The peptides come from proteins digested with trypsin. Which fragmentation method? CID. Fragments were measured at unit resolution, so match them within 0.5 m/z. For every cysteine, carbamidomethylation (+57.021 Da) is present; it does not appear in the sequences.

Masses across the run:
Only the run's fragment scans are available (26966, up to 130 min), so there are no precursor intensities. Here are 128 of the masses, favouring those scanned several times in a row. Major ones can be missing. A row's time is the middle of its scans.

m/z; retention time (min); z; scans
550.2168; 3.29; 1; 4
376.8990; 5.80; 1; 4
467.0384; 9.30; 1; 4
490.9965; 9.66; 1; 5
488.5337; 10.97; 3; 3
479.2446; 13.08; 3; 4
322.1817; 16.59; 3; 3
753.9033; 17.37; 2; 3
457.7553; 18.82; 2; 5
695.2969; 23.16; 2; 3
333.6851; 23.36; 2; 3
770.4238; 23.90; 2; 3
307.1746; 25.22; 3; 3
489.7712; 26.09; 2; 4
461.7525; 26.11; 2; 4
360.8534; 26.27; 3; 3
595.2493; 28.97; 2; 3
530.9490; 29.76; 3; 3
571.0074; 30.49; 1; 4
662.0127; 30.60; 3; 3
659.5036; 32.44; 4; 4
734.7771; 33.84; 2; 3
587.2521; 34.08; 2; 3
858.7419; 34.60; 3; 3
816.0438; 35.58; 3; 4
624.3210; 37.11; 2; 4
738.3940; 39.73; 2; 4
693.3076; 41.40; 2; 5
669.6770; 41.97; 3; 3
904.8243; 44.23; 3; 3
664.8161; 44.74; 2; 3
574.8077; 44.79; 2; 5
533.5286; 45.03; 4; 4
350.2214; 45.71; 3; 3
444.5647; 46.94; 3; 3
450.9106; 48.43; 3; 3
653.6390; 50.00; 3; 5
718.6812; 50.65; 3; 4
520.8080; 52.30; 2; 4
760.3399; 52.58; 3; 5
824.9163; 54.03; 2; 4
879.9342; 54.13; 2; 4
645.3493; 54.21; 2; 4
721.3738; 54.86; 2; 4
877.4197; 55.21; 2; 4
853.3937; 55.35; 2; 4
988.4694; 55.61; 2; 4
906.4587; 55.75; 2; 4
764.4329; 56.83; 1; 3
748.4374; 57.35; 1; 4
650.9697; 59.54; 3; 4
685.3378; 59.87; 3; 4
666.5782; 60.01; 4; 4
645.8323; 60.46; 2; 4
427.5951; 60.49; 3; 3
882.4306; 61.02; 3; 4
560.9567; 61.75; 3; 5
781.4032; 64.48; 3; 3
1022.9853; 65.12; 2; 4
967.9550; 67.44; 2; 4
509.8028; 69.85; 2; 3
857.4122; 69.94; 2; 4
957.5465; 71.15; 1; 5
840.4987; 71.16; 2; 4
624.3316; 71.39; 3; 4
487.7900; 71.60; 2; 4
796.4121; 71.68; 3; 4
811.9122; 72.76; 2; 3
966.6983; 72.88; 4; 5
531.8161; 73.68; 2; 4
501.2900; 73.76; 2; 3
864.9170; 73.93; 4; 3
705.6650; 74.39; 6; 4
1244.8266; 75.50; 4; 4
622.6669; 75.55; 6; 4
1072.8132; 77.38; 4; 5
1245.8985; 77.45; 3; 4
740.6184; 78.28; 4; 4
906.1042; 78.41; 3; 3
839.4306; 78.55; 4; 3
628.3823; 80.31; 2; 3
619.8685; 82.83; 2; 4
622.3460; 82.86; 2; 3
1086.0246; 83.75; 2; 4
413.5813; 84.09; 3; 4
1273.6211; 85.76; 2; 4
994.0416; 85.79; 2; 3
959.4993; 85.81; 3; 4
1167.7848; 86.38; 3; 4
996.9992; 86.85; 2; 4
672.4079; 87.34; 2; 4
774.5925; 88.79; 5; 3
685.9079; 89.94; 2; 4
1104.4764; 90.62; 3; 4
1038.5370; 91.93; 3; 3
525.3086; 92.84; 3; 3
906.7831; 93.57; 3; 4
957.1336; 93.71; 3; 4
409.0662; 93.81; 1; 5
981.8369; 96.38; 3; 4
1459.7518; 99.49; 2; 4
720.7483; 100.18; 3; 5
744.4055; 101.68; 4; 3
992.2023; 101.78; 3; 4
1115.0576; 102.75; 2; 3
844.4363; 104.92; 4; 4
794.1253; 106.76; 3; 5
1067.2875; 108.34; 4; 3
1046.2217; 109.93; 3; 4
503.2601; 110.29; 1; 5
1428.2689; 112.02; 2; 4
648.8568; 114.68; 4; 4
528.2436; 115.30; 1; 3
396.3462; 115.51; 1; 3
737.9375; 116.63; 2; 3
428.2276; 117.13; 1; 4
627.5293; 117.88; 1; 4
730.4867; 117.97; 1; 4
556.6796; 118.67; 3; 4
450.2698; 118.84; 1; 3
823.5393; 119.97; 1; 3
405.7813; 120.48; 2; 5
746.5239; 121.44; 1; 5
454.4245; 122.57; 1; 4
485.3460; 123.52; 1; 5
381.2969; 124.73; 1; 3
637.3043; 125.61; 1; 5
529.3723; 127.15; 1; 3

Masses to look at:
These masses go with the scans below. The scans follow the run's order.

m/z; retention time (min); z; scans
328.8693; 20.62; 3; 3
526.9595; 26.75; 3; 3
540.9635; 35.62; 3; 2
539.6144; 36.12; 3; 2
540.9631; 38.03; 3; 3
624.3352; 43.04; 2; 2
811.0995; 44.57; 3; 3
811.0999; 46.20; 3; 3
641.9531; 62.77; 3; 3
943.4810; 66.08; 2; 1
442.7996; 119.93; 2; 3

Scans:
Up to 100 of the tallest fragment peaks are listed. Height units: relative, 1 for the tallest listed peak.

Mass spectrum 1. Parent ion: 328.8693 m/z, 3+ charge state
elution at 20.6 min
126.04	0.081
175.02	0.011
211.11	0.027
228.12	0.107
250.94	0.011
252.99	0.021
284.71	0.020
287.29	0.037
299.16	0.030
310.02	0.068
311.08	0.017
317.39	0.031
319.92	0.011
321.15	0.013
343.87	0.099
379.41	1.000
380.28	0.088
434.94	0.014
Likeliest peptide: GK[+42.0106]AIRIER (90%); [+42.0106]-GKAIRIER (10%)
Positional isomers that this scan does not fully resolve.
Peak labels for the leading candidate:
b2-NH3: 211.11
b2: 228.12
b5^2: 284.71
b3: 299.16
y7^3: 310.02
y5^2: 343.87
y6^2: 379.41

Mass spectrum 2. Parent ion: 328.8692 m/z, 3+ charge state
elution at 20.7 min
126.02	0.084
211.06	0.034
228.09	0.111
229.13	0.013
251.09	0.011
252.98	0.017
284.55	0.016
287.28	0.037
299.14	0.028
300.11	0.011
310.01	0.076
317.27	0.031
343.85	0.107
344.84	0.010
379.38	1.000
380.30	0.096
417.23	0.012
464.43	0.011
The same precursor as scan 1 and at about the same time. Shared peaks include scan 1's b2, b3, y5^2, y6^2 and y7^3.
Likeliest peptide: GK[+42.0106]AIRIER (95%)
Peak labels:
b2-NH3: 211.06
b2: 228.09
y4^2: 287.28
b3: 299.14
y7^3: 310.01
y5^2: 343.85
y6^2: 379.38

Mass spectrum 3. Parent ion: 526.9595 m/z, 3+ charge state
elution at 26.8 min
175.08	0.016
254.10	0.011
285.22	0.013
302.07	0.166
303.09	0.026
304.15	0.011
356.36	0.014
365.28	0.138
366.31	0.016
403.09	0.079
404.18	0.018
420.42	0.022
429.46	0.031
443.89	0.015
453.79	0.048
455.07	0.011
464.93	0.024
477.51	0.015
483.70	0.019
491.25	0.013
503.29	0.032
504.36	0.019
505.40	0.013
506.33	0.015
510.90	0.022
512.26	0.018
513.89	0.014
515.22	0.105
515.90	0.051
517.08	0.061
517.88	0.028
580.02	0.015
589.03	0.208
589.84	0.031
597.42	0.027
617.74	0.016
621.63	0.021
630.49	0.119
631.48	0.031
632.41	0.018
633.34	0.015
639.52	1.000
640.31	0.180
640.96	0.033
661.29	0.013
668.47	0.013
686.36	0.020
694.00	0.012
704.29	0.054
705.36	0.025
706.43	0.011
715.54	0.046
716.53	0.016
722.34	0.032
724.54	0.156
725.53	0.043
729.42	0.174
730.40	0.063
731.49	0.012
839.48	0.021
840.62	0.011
Likeliest peptide: MK[+42.0106]TFTAKPETVKR (99%)
Peak labels:
b2: 302.07
y6^2: 365.28
b3: 403.09
b3 isotope: 404.18
y7^2: 429.46
y8^2: 464.93
y4: 503.29
y9^2: 515.22
y10^2: 589.03
y11-H2O^2 or b11-NH3^2: 630.49
y11^2: 639.52
b6-H2O: 704.29
b6-H2O isotope: 705.36
b6: 722.34
y12^2: 724.54
y6: 729.42
y6 isotope: 730.40
y7-H2O: 839.48
y7-H2O isotope: 840.62

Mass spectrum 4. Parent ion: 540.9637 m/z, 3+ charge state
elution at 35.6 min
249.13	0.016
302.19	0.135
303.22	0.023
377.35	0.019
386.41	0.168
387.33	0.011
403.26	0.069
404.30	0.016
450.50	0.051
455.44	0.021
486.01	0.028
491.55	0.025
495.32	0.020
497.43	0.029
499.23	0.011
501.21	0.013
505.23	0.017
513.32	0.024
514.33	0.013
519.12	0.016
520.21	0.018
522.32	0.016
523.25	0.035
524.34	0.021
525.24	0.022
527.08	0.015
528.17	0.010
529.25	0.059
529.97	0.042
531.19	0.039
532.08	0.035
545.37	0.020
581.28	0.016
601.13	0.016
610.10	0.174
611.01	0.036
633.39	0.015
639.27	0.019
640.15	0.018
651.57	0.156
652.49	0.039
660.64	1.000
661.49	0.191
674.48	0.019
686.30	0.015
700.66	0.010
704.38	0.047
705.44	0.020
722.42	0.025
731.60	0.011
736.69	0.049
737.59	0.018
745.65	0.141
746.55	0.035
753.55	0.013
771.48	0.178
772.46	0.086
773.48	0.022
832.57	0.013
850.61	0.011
Relative to scan 3, this peptide measures about 42.01 Da heavier. Shared peaks include scan 3's b2, b3 and b6. Moved by the same mass, divided by the ion's charge: that scan's y6 to 771.48, y6^2 to 386.41, y7^2 to 450.50, y8^2 to 486.01, y10^2 to 610.10.
Likeliest peptide: MK[+42.0106]TFTAKPETVK[+42.0106]R (98%)
Peak labels:
b2: 302.19
y6^2: 386.41
b3: 403.26
b3 isotope: 404.30
y7^2: 450.50
y8^2: 486.01
y10^2: 610.10
y11-H2O^2: 651.57
y11^2: 660.64
b6-H2O: 704.38
b6-H2O isotope: 705.44
b6: 722.42
y12^2: 745.65
y6: 771.48
y6 isotope: 772.46

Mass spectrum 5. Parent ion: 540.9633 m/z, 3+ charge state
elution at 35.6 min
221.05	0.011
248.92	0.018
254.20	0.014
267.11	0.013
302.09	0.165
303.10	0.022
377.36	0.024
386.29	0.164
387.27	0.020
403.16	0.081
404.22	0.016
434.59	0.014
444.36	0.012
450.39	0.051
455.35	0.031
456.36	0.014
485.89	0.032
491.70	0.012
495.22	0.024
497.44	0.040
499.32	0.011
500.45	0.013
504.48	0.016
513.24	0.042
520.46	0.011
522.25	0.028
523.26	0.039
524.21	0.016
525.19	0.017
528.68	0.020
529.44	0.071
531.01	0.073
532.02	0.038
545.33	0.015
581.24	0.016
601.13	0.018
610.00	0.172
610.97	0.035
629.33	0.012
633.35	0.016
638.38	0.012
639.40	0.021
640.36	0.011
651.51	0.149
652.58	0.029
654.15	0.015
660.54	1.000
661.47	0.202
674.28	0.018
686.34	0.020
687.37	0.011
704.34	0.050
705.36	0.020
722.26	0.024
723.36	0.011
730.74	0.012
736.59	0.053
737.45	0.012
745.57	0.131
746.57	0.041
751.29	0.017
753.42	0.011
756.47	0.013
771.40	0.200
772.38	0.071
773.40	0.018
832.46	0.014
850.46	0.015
Same precursor as scan 4 and at about the same time. The peaks in common include that scan's b6, y6, y6^2, y7^2, y8^2, y10^2, y11^2 and y12^2.
Likeliest peptide: MK[+42.0106]TFTAKPETVK[+42.0106]R (98%)
Peak labels:
b2: 302.09
y6^2: 386.29
b3: 403.16
b3 isotope: 404.22
y7^2: 450.39
y8^2: 485.89
a4: 522.25
y10^2: 610.00
y11-H2O^2 or b5: 651.51
y11^2: 660.54
b6-H2O: 704.34
b6-H2O isotope: 705.36
b6: 722.26
b6 isotope: 723.36
y12^2: 745.57
y6: 771.40
y6 isotope: 772.38

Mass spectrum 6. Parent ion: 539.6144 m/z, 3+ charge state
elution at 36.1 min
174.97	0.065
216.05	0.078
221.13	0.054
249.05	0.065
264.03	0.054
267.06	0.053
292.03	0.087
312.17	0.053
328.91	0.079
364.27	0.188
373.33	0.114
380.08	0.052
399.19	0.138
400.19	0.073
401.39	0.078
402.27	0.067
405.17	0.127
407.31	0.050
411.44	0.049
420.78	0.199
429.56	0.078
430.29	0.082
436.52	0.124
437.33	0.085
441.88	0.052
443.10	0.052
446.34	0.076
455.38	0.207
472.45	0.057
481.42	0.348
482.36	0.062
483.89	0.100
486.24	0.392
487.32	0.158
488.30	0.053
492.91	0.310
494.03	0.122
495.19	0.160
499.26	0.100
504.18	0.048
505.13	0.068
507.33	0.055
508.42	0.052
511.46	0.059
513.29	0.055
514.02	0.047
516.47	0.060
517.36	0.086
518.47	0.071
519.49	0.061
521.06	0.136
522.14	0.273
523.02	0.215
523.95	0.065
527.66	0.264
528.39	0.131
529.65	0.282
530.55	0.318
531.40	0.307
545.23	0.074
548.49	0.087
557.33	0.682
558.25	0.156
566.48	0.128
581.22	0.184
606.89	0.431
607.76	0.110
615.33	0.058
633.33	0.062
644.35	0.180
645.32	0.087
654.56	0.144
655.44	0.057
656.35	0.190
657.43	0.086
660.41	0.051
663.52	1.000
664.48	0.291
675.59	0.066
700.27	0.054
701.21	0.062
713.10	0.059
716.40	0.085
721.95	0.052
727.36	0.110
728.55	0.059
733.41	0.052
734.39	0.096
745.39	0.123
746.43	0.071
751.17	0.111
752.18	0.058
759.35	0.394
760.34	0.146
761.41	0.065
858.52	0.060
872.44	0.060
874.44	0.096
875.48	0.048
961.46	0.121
Likeliest peptide: SVLK[+42.0106]SVESTSPEPSK (75%)
Peak labels:
y7^2: 373.33
y9^2: 481.42
y10^2 or b10^2: 530.55
y5 or b5: 557.33
y6: 644.35
y6 isotope: 645.32
b6: 656.35
b6 isotope: 657.43
y7: 745.39
y7 isotope: 746.43
b8: 872.44
y9: 961.46

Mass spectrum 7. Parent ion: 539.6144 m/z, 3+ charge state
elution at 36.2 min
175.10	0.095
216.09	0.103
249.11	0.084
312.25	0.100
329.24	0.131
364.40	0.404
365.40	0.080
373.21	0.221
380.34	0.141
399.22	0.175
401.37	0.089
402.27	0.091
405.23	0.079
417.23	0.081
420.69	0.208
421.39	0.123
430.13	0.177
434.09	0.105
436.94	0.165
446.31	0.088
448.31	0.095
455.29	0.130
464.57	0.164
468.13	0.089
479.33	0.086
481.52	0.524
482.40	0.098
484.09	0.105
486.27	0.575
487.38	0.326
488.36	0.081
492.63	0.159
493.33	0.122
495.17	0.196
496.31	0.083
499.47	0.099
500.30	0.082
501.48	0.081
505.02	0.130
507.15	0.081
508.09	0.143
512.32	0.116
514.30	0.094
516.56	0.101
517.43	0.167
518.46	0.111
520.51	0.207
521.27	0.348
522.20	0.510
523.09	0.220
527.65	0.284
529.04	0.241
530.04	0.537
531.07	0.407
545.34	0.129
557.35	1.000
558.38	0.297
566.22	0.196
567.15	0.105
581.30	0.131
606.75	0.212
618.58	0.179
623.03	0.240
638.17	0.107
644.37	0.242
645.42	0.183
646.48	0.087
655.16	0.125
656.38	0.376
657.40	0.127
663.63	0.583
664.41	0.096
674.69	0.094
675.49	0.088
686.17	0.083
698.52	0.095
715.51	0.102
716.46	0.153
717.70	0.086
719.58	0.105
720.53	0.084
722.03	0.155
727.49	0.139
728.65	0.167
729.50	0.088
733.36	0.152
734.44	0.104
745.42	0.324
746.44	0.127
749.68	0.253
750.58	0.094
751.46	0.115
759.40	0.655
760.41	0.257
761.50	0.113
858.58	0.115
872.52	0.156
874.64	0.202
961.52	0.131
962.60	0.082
Likeliest peptide: SVLK[+42.0106]SVESTSPEPSK (25%)
Peak labels:
y7^2: 373.21
b8^2: 436.94
y9^2: 481.52
y5 or b5: 557.35
y6: 644.37
b6: 656.38
b6 isotope: 657.40
y7: 745.42
y7 isotope: 746.44
b8: 872.52
y9: 961.52
y9 isotope: 962.60

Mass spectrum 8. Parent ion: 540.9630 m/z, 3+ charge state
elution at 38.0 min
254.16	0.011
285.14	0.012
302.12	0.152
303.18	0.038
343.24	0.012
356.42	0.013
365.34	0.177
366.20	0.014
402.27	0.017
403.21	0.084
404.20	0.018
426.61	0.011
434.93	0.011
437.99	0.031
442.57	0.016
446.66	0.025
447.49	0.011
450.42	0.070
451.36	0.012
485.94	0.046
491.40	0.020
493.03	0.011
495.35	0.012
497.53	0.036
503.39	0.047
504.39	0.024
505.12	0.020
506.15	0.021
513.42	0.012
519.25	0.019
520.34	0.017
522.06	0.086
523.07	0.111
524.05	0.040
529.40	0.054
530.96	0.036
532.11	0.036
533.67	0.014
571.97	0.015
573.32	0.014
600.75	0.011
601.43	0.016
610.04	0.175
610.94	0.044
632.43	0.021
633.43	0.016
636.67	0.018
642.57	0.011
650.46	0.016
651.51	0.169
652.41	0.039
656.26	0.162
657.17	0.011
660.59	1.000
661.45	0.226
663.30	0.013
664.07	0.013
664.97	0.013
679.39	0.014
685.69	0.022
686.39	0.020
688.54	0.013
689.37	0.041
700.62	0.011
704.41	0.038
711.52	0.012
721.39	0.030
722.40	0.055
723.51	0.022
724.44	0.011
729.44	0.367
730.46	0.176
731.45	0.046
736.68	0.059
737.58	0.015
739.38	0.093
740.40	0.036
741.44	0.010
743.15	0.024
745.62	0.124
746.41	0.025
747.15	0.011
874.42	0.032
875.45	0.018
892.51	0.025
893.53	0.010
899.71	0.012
The same precursor as scan 5, but 2 min later. A modification may sit on another residue here, which would move the fragments between the two sites. Recurring here: that scan's b2, b3, b6, y7^2, y8^2, y10^2, y11^2 and y12^2.
Likeliest peptide: MK[+42.0106]TFTAK[+42.0106]PETVKR (90%); [+42.0106]-MKTFTAK[+42.0106]PETVKR (10%)
Positional isomers that this scan does not fully resolve.
Peak labels for the leading candidate:
b2: 302.12
y6^2: 365.34
b3: 403.21
b3 isotope: 404.20
y7^2: 450.42
y8^2: 485.94
y4: 503.39
y10^2: 610.04
y5: 632.43
y11^2: 660.59
b6-H2O: 704.41
b6: 722.40
b6 isotope: 723.51
y6: 729.44
y6 isotope: 730.46
y12^2: 745.62
b7: 892.51
b7 isotope: 893.53

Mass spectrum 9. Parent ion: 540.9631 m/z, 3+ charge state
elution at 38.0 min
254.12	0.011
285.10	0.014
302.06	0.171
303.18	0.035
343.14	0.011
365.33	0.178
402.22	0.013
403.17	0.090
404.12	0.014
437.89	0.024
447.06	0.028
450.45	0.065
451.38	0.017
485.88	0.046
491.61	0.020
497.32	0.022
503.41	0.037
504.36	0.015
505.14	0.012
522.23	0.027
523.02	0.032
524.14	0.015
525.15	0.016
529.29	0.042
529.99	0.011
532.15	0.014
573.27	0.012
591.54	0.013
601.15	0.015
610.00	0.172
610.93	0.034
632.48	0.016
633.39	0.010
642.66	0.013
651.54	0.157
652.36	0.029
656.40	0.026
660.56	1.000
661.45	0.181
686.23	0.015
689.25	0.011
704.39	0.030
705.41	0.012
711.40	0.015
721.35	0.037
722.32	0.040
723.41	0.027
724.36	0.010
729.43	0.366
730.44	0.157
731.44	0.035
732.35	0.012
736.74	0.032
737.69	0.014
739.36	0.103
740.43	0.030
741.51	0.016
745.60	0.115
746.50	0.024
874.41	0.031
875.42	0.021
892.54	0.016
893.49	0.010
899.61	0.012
Same precursor as scan 8 and at about the same time. The peaks in common include that scan's y4, y6, y6^2, y7^2, y8^2, y10^2, y11^2 and y12^2.
Likeliest peptide: MK[+42.0106]TFTAK[+42.0106]PETVKR (95%)
Peak labels:
b2: 302.06
y6^2: 365.33
b3: 403.17
b3 isotope: 404.12
y7^2: 450.45
y8^2: 485.88
y4: 503.41
y4 isotope: 504.36
a4: 522.23
y10^2: 610.00
y11^2: 660.56
b6-H2O: 704.39
b6-H2O isotope: 705.41
b6: 722.32
y6: 729.43
y6 isotope: 730.44
y12^2: 745.60
b7-H2O: 874.41

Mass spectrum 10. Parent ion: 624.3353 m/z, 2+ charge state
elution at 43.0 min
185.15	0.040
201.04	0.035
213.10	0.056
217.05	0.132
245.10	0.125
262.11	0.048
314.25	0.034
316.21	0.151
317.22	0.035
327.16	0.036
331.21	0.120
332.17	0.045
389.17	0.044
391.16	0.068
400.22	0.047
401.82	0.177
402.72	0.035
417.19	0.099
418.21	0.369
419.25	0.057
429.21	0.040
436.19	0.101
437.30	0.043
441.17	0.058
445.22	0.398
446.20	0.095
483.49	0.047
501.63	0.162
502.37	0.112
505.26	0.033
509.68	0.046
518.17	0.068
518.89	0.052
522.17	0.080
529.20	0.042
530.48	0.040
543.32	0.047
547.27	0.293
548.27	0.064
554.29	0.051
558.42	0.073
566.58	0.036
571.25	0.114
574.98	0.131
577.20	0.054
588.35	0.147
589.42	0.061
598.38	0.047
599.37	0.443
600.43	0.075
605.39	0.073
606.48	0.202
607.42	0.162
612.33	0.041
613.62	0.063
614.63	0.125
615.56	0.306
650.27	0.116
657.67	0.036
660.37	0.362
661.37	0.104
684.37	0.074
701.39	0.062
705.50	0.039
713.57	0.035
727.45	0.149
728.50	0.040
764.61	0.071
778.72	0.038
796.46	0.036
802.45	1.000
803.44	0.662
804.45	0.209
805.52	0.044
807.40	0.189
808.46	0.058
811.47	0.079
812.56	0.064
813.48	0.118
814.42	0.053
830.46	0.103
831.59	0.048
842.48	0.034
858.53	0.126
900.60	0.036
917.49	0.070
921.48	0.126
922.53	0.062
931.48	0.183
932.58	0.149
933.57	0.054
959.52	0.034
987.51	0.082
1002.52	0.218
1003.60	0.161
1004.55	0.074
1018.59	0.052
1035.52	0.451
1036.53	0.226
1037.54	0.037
Likeliest peptide: VLNNFIESPSK (99%)
Peak labels:
a2: 185.15
b2: 213.10
y2-NH3: 217.05
y3-NH3: 314.25
b3: 327.16
y3: 331.21
y4-H2O: 400.22
y4: 418.21
y4 isotope: 419.25
b4: 441.17
y5: 547.27
y5 isotope: 548.27
b5-NH3: 571.25
y10^2: 574.98
b5: 588.35
b5 isotope: 589.42
prec-H2O^2: 615.56
y6: 660.37
y6 isotope: 661.37
b6-NH3: 684.37
b6: 701.39
a7: 802.45
y7: 807.40
y7 isotope: 808.46
b7-NH3: 813.48
b7-NH3 isotope: 814.42
b7: 830.46
b7 isotope: 831.59
b8: 917.49
y8: 921.48
y8 isotope: 922.53
y9: 1035.52
y9 isotope: 1036.53

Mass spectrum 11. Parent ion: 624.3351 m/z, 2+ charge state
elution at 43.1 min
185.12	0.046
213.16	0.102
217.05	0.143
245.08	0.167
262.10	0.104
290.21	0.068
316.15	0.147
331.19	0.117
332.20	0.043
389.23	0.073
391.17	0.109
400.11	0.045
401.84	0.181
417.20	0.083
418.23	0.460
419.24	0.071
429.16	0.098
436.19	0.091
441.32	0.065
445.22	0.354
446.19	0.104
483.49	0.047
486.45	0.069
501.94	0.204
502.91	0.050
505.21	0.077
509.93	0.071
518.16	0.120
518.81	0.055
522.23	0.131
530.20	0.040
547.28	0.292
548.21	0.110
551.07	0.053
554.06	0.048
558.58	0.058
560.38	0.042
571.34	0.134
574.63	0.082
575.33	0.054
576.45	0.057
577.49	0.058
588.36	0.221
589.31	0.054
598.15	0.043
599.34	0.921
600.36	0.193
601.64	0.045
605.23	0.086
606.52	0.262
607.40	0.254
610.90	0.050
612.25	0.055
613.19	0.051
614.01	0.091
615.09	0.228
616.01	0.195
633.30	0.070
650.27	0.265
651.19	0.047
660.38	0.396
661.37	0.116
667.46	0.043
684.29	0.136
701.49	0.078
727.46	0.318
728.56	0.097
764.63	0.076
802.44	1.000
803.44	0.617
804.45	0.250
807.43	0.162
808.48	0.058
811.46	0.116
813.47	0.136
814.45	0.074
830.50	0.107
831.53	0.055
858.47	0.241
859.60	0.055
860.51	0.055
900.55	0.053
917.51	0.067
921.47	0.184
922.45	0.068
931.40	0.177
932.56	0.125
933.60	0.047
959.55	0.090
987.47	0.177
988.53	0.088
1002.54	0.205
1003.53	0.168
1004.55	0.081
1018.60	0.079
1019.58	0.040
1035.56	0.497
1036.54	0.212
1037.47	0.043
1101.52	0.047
Same precursor as scan 10 and at about the same time. Recurring here: scan 10's b8, y3, y4, y5, y6, y7, y8 and y9.
Likeliest peptide: VLNNFIESPSK (99%)
Peak labels:
a2: 185.12
b2: 213.16
y3: 331.19
y4: 418.23
y4 isotope: 419.24
b4: 441.32
y5-NH3: 530.20
y5: 547.28
y5 isotope: 548.21
b5-NH3: 571.34
b5: 588.36
b5 isotope: 589.31
y6: 660.38
y6 isotope: 661.37
b6-NH3: 684.29
b6: 701.49
y7: 807.43
y7 isotope: 808.48
b7-NH3: 813.47
b7-NH3 isotope: 814.45
b7: 830.50
b7 isotope: 831.53
b8-NH3: 900.55
b8: 917.51
y8: 921.47
y8 isotope: 922.45
y9: 1035.56
y9 isotope: 1036.54
b10: 1101.52

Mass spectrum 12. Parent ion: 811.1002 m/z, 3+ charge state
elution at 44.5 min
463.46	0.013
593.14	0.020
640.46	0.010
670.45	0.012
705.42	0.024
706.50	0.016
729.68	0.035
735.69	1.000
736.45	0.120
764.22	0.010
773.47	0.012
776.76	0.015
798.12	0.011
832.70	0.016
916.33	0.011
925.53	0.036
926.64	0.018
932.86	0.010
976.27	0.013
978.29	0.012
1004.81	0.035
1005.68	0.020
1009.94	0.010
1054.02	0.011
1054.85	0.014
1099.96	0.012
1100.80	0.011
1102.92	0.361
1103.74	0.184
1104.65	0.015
Likeliest peptide: NIPVGSTVHNVEMKPGK[+42.0106]GGQLAR (85%); NIPVGSTVHNVEMK[+42.0106]PGKGGQLAR (10%)
Positional isomers that this scan does not fully resolve.
Peak labels for the leading candidate:
y21^3: 735.69
y9: 925.53
y9 isotope: 926.64
y19^2: 1004.81
y21^2: 1102.92

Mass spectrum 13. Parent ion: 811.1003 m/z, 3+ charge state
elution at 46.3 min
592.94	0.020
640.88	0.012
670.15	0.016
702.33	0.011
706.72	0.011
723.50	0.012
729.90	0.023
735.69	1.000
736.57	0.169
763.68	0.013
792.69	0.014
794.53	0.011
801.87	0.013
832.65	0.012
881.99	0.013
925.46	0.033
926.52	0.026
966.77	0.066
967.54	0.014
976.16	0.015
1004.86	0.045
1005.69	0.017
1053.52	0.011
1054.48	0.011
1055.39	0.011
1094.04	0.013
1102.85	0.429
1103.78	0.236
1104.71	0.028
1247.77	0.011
Same precursor as scan 12, but 2 min later. The peaks in common include scan 12's y9, y19^2, y21^2 and y21^3.
Likeliest peptide: NIPVGSTVHNVEMKPGK[+42.0106]GGQLAR (75%); NIPVGSTVHNVEMK[+42.0106]PGKGGQLAR (20%)
Positional isomers that this scan does not fully resolve.
Peak labels for the leading candidate:
y21^3: 735.69
y9: 925.46
y19^2: 1004.86
y21^2: 1102.85

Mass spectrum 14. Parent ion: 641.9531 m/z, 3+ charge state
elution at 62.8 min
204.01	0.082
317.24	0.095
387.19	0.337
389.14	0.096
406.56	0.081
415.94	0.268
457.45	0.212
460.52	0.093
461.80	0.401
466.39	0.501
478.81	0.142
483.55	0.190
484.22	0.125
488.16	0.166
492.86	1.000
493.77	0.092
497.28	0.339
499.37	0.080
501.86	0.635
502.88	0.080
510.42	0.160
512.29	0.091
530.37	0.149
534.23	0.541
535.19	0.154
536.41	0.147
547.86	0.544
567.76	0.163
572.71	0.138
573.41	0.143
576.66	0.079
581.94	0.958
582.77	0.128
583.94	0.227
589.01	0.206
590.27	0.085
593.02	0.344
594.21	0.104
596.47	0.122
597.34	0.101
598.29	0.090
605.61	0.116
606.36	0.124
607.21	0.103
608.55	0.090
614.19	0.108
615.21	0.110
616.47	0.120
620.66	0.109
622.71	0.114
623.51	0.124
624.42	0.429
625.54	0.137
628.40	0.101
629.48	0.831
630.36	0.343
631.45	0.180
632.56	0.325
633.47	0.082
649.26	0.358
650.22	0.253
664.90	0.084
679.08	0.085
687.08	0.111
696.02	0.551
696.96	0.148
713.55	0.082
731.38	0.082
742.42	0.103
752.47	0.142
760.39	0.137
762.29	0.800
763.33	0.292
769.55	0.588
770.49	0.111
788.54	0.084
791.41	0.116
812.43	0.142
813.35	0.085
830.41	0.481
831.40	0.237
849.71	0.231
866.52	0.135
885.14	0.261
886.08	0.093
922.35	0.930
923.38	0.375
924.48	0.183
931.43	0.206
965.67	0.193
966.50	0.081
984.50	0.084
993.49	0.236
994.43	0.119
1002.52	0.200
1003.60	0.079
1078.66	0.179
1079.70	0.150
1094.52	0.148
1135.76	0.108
Likeliest peptide: EGRPFSGVTACLDFCAH (99%)
Peak labels:
y3: 387.19
b8^2: 415.94
y7^2: 461.80
b9^2: 466.39
b10-H2O^2: 492.86
y8^2: 497.28
b10^2: 501.86
y4: 534.23
y4 isotope: 535.19
y9^2: 547.86
b11^2: 581.94
b12-H2O^2: 629.48
y5: 649.26
b13^2: 696.02
b7: 731.38
y6: 762.29
y6 isotope: 763.33
b14^2: 769.55
y14^2: 791.41
b8-H2O: 812.43
b8-H2O isotope: 813.35
b8: 830.41
b8 isotope: 831.40
b16^2: 885.14
y7: 922.35
y7 isotope: 923.38
b9: 931.43
b10-H2O: 984.50
y8: 993.49
y8 isotope: 994.43
b10: 1002.52
b10 isotope: 1003.60
y9: 1094.52

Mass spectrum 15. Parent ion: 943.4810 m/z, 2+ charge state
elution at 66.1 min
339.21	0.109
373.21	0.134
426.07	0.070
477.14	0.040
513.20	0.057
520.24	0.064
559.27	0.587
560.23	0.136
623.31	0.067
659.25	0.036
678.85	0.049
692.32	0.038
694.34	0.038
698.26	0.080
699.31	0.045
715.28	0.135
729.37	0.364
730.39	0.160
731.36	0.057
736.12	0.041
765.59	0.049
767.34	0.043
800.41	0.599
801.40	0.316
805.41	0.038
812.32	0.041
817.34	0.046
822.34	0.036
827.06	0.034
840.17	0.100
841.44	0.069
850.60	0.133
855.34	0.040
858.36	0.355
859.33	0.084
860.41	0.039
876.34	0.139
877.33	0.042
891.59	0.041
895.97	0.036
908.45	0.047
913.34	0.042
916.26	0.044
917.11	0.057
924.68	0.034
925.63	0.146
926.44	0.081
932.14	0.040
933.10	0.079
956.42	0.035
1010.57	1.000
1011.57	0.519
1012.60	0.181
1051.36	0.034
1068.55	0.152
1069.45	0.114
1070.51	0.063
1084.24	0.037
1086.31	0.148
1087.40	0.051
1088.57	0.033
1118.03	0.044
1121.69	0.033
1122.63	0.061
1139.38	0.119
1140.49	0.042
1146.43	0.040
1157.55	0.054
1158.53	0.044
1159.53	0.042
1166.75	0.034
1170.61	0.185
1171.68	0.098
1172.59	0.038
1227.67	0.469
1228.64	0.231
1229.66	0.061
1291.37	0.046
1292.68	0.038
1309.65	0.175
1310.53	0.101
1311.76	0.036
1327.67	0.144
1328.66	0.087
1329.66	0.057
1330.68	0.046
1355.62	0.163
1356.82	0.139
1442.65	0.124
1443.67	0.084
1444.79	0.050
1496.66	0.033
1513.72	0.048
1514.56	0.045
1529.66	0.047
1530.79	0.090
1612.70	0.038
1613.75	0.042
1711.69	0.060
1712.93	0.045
Likeliest peptide: EGK[+42.0106]SSQGCPIAK[+42.0106]WVVR (90%)
Peak labels:
b3-H2O: 339.21
y3: 373.21
b4-H2O: 426.07
b5-H2O: 513.20
y4: 559.27
y4 isotope: 560.23
b6: 659.25
b7-H2O: 698.26
y5: 729.37
y5 isotope: 730.39
y6: 800.41
y6 isotope: 801.40
y14^2: 850.60
b8-H2O: 858.36
b8-H2O isotope: 859.33
b8: 876.34
b8 isotope: 877.33
b9-NH3: 956.42
y8: 1010.57
y8 isotope: 1011.57
b10-H2O: 1068.55
b10: 1086.31
b10 isotope: 1087.40
b11-H2O: 1139.38
b11: 1157.55
b11 isotope: 1158.53
y9: 1170.61
y9 isotope: 1171.68
y10: 1227.67
y10 isotope: 1228.64
b12-H2O: 1309.65
b12: 1327.67
b12 isotope: 1328.66
y11: 1355.62
y11 isotope: 1356.82
y12: 1442.65
y12 isotope: 1443.67
b13-NH3: 1496.66
b13: 1513.72
b13 isotope: 1514.56
y13: 1529.66
b14: 1612.70
b14 isotope: 1613.75
b15: 1711.69

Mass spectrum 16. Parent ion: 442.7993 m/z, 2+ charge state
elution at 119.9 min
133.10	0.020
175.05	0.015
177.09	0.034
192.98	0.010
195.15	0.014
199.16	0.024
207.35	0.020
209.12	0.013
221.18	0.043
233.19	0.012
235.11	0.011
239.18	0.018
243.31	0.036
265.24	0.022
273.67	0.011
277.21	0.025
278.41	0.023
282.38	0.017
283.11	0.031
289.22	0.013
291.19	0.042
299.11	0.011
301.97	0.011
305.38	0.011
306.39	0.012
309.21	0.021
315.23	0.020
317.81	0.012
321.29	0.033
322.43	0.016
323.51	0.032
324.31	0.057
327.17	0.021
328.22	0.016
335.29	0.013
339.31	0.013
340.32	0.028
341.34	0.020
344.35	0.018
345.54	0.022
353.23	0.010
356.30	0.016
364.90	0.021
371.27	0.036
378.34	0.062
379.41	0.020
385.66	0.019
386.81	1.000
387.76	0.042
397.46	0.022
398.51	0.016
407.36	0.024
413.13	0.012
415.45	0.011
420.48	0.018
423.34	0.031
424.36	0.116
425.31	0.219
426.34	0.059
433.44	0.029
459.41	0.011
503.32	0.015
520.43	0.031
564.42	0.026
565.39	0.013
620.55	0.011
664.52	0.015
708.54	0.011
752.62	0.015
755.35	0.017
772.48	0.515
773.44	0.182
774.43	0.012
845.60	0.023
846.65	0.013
Likeliest peptide: unassigned

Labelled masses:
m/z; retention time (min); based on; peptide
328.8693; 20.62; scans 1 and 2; GK[+42.0106]AIRIER
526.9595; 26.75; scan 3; MK[+42.0106]TFTAKPETVKR
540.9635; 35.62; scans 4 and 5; MK[+42.0106]TFTAKPETVK[+42.0106]R
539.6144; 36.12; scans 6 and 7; SVLK[+42.0106]SVESTSPEPSK (uncertain)
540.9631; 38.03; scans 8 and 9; MK[+42.0106]TFTAK[+42.0106]PETVKR
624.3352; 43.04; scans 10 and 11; VLNNFIESPSK
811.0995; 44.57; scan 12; NIPVGSTVHNVEMKPGK[+42.0106]GGQLAR (site uncertain)
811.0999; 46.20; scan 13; NIPVGSTVHNVEMKPGK[+42.0106]GGQLAR (site uncertain)
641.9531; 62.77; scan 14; EGRPFSGVTACLDFCAH
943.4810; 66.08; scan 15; EGK[+42.0106]SSQGCPIAK[+42.0106]WVVR
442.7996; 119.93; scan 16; unknown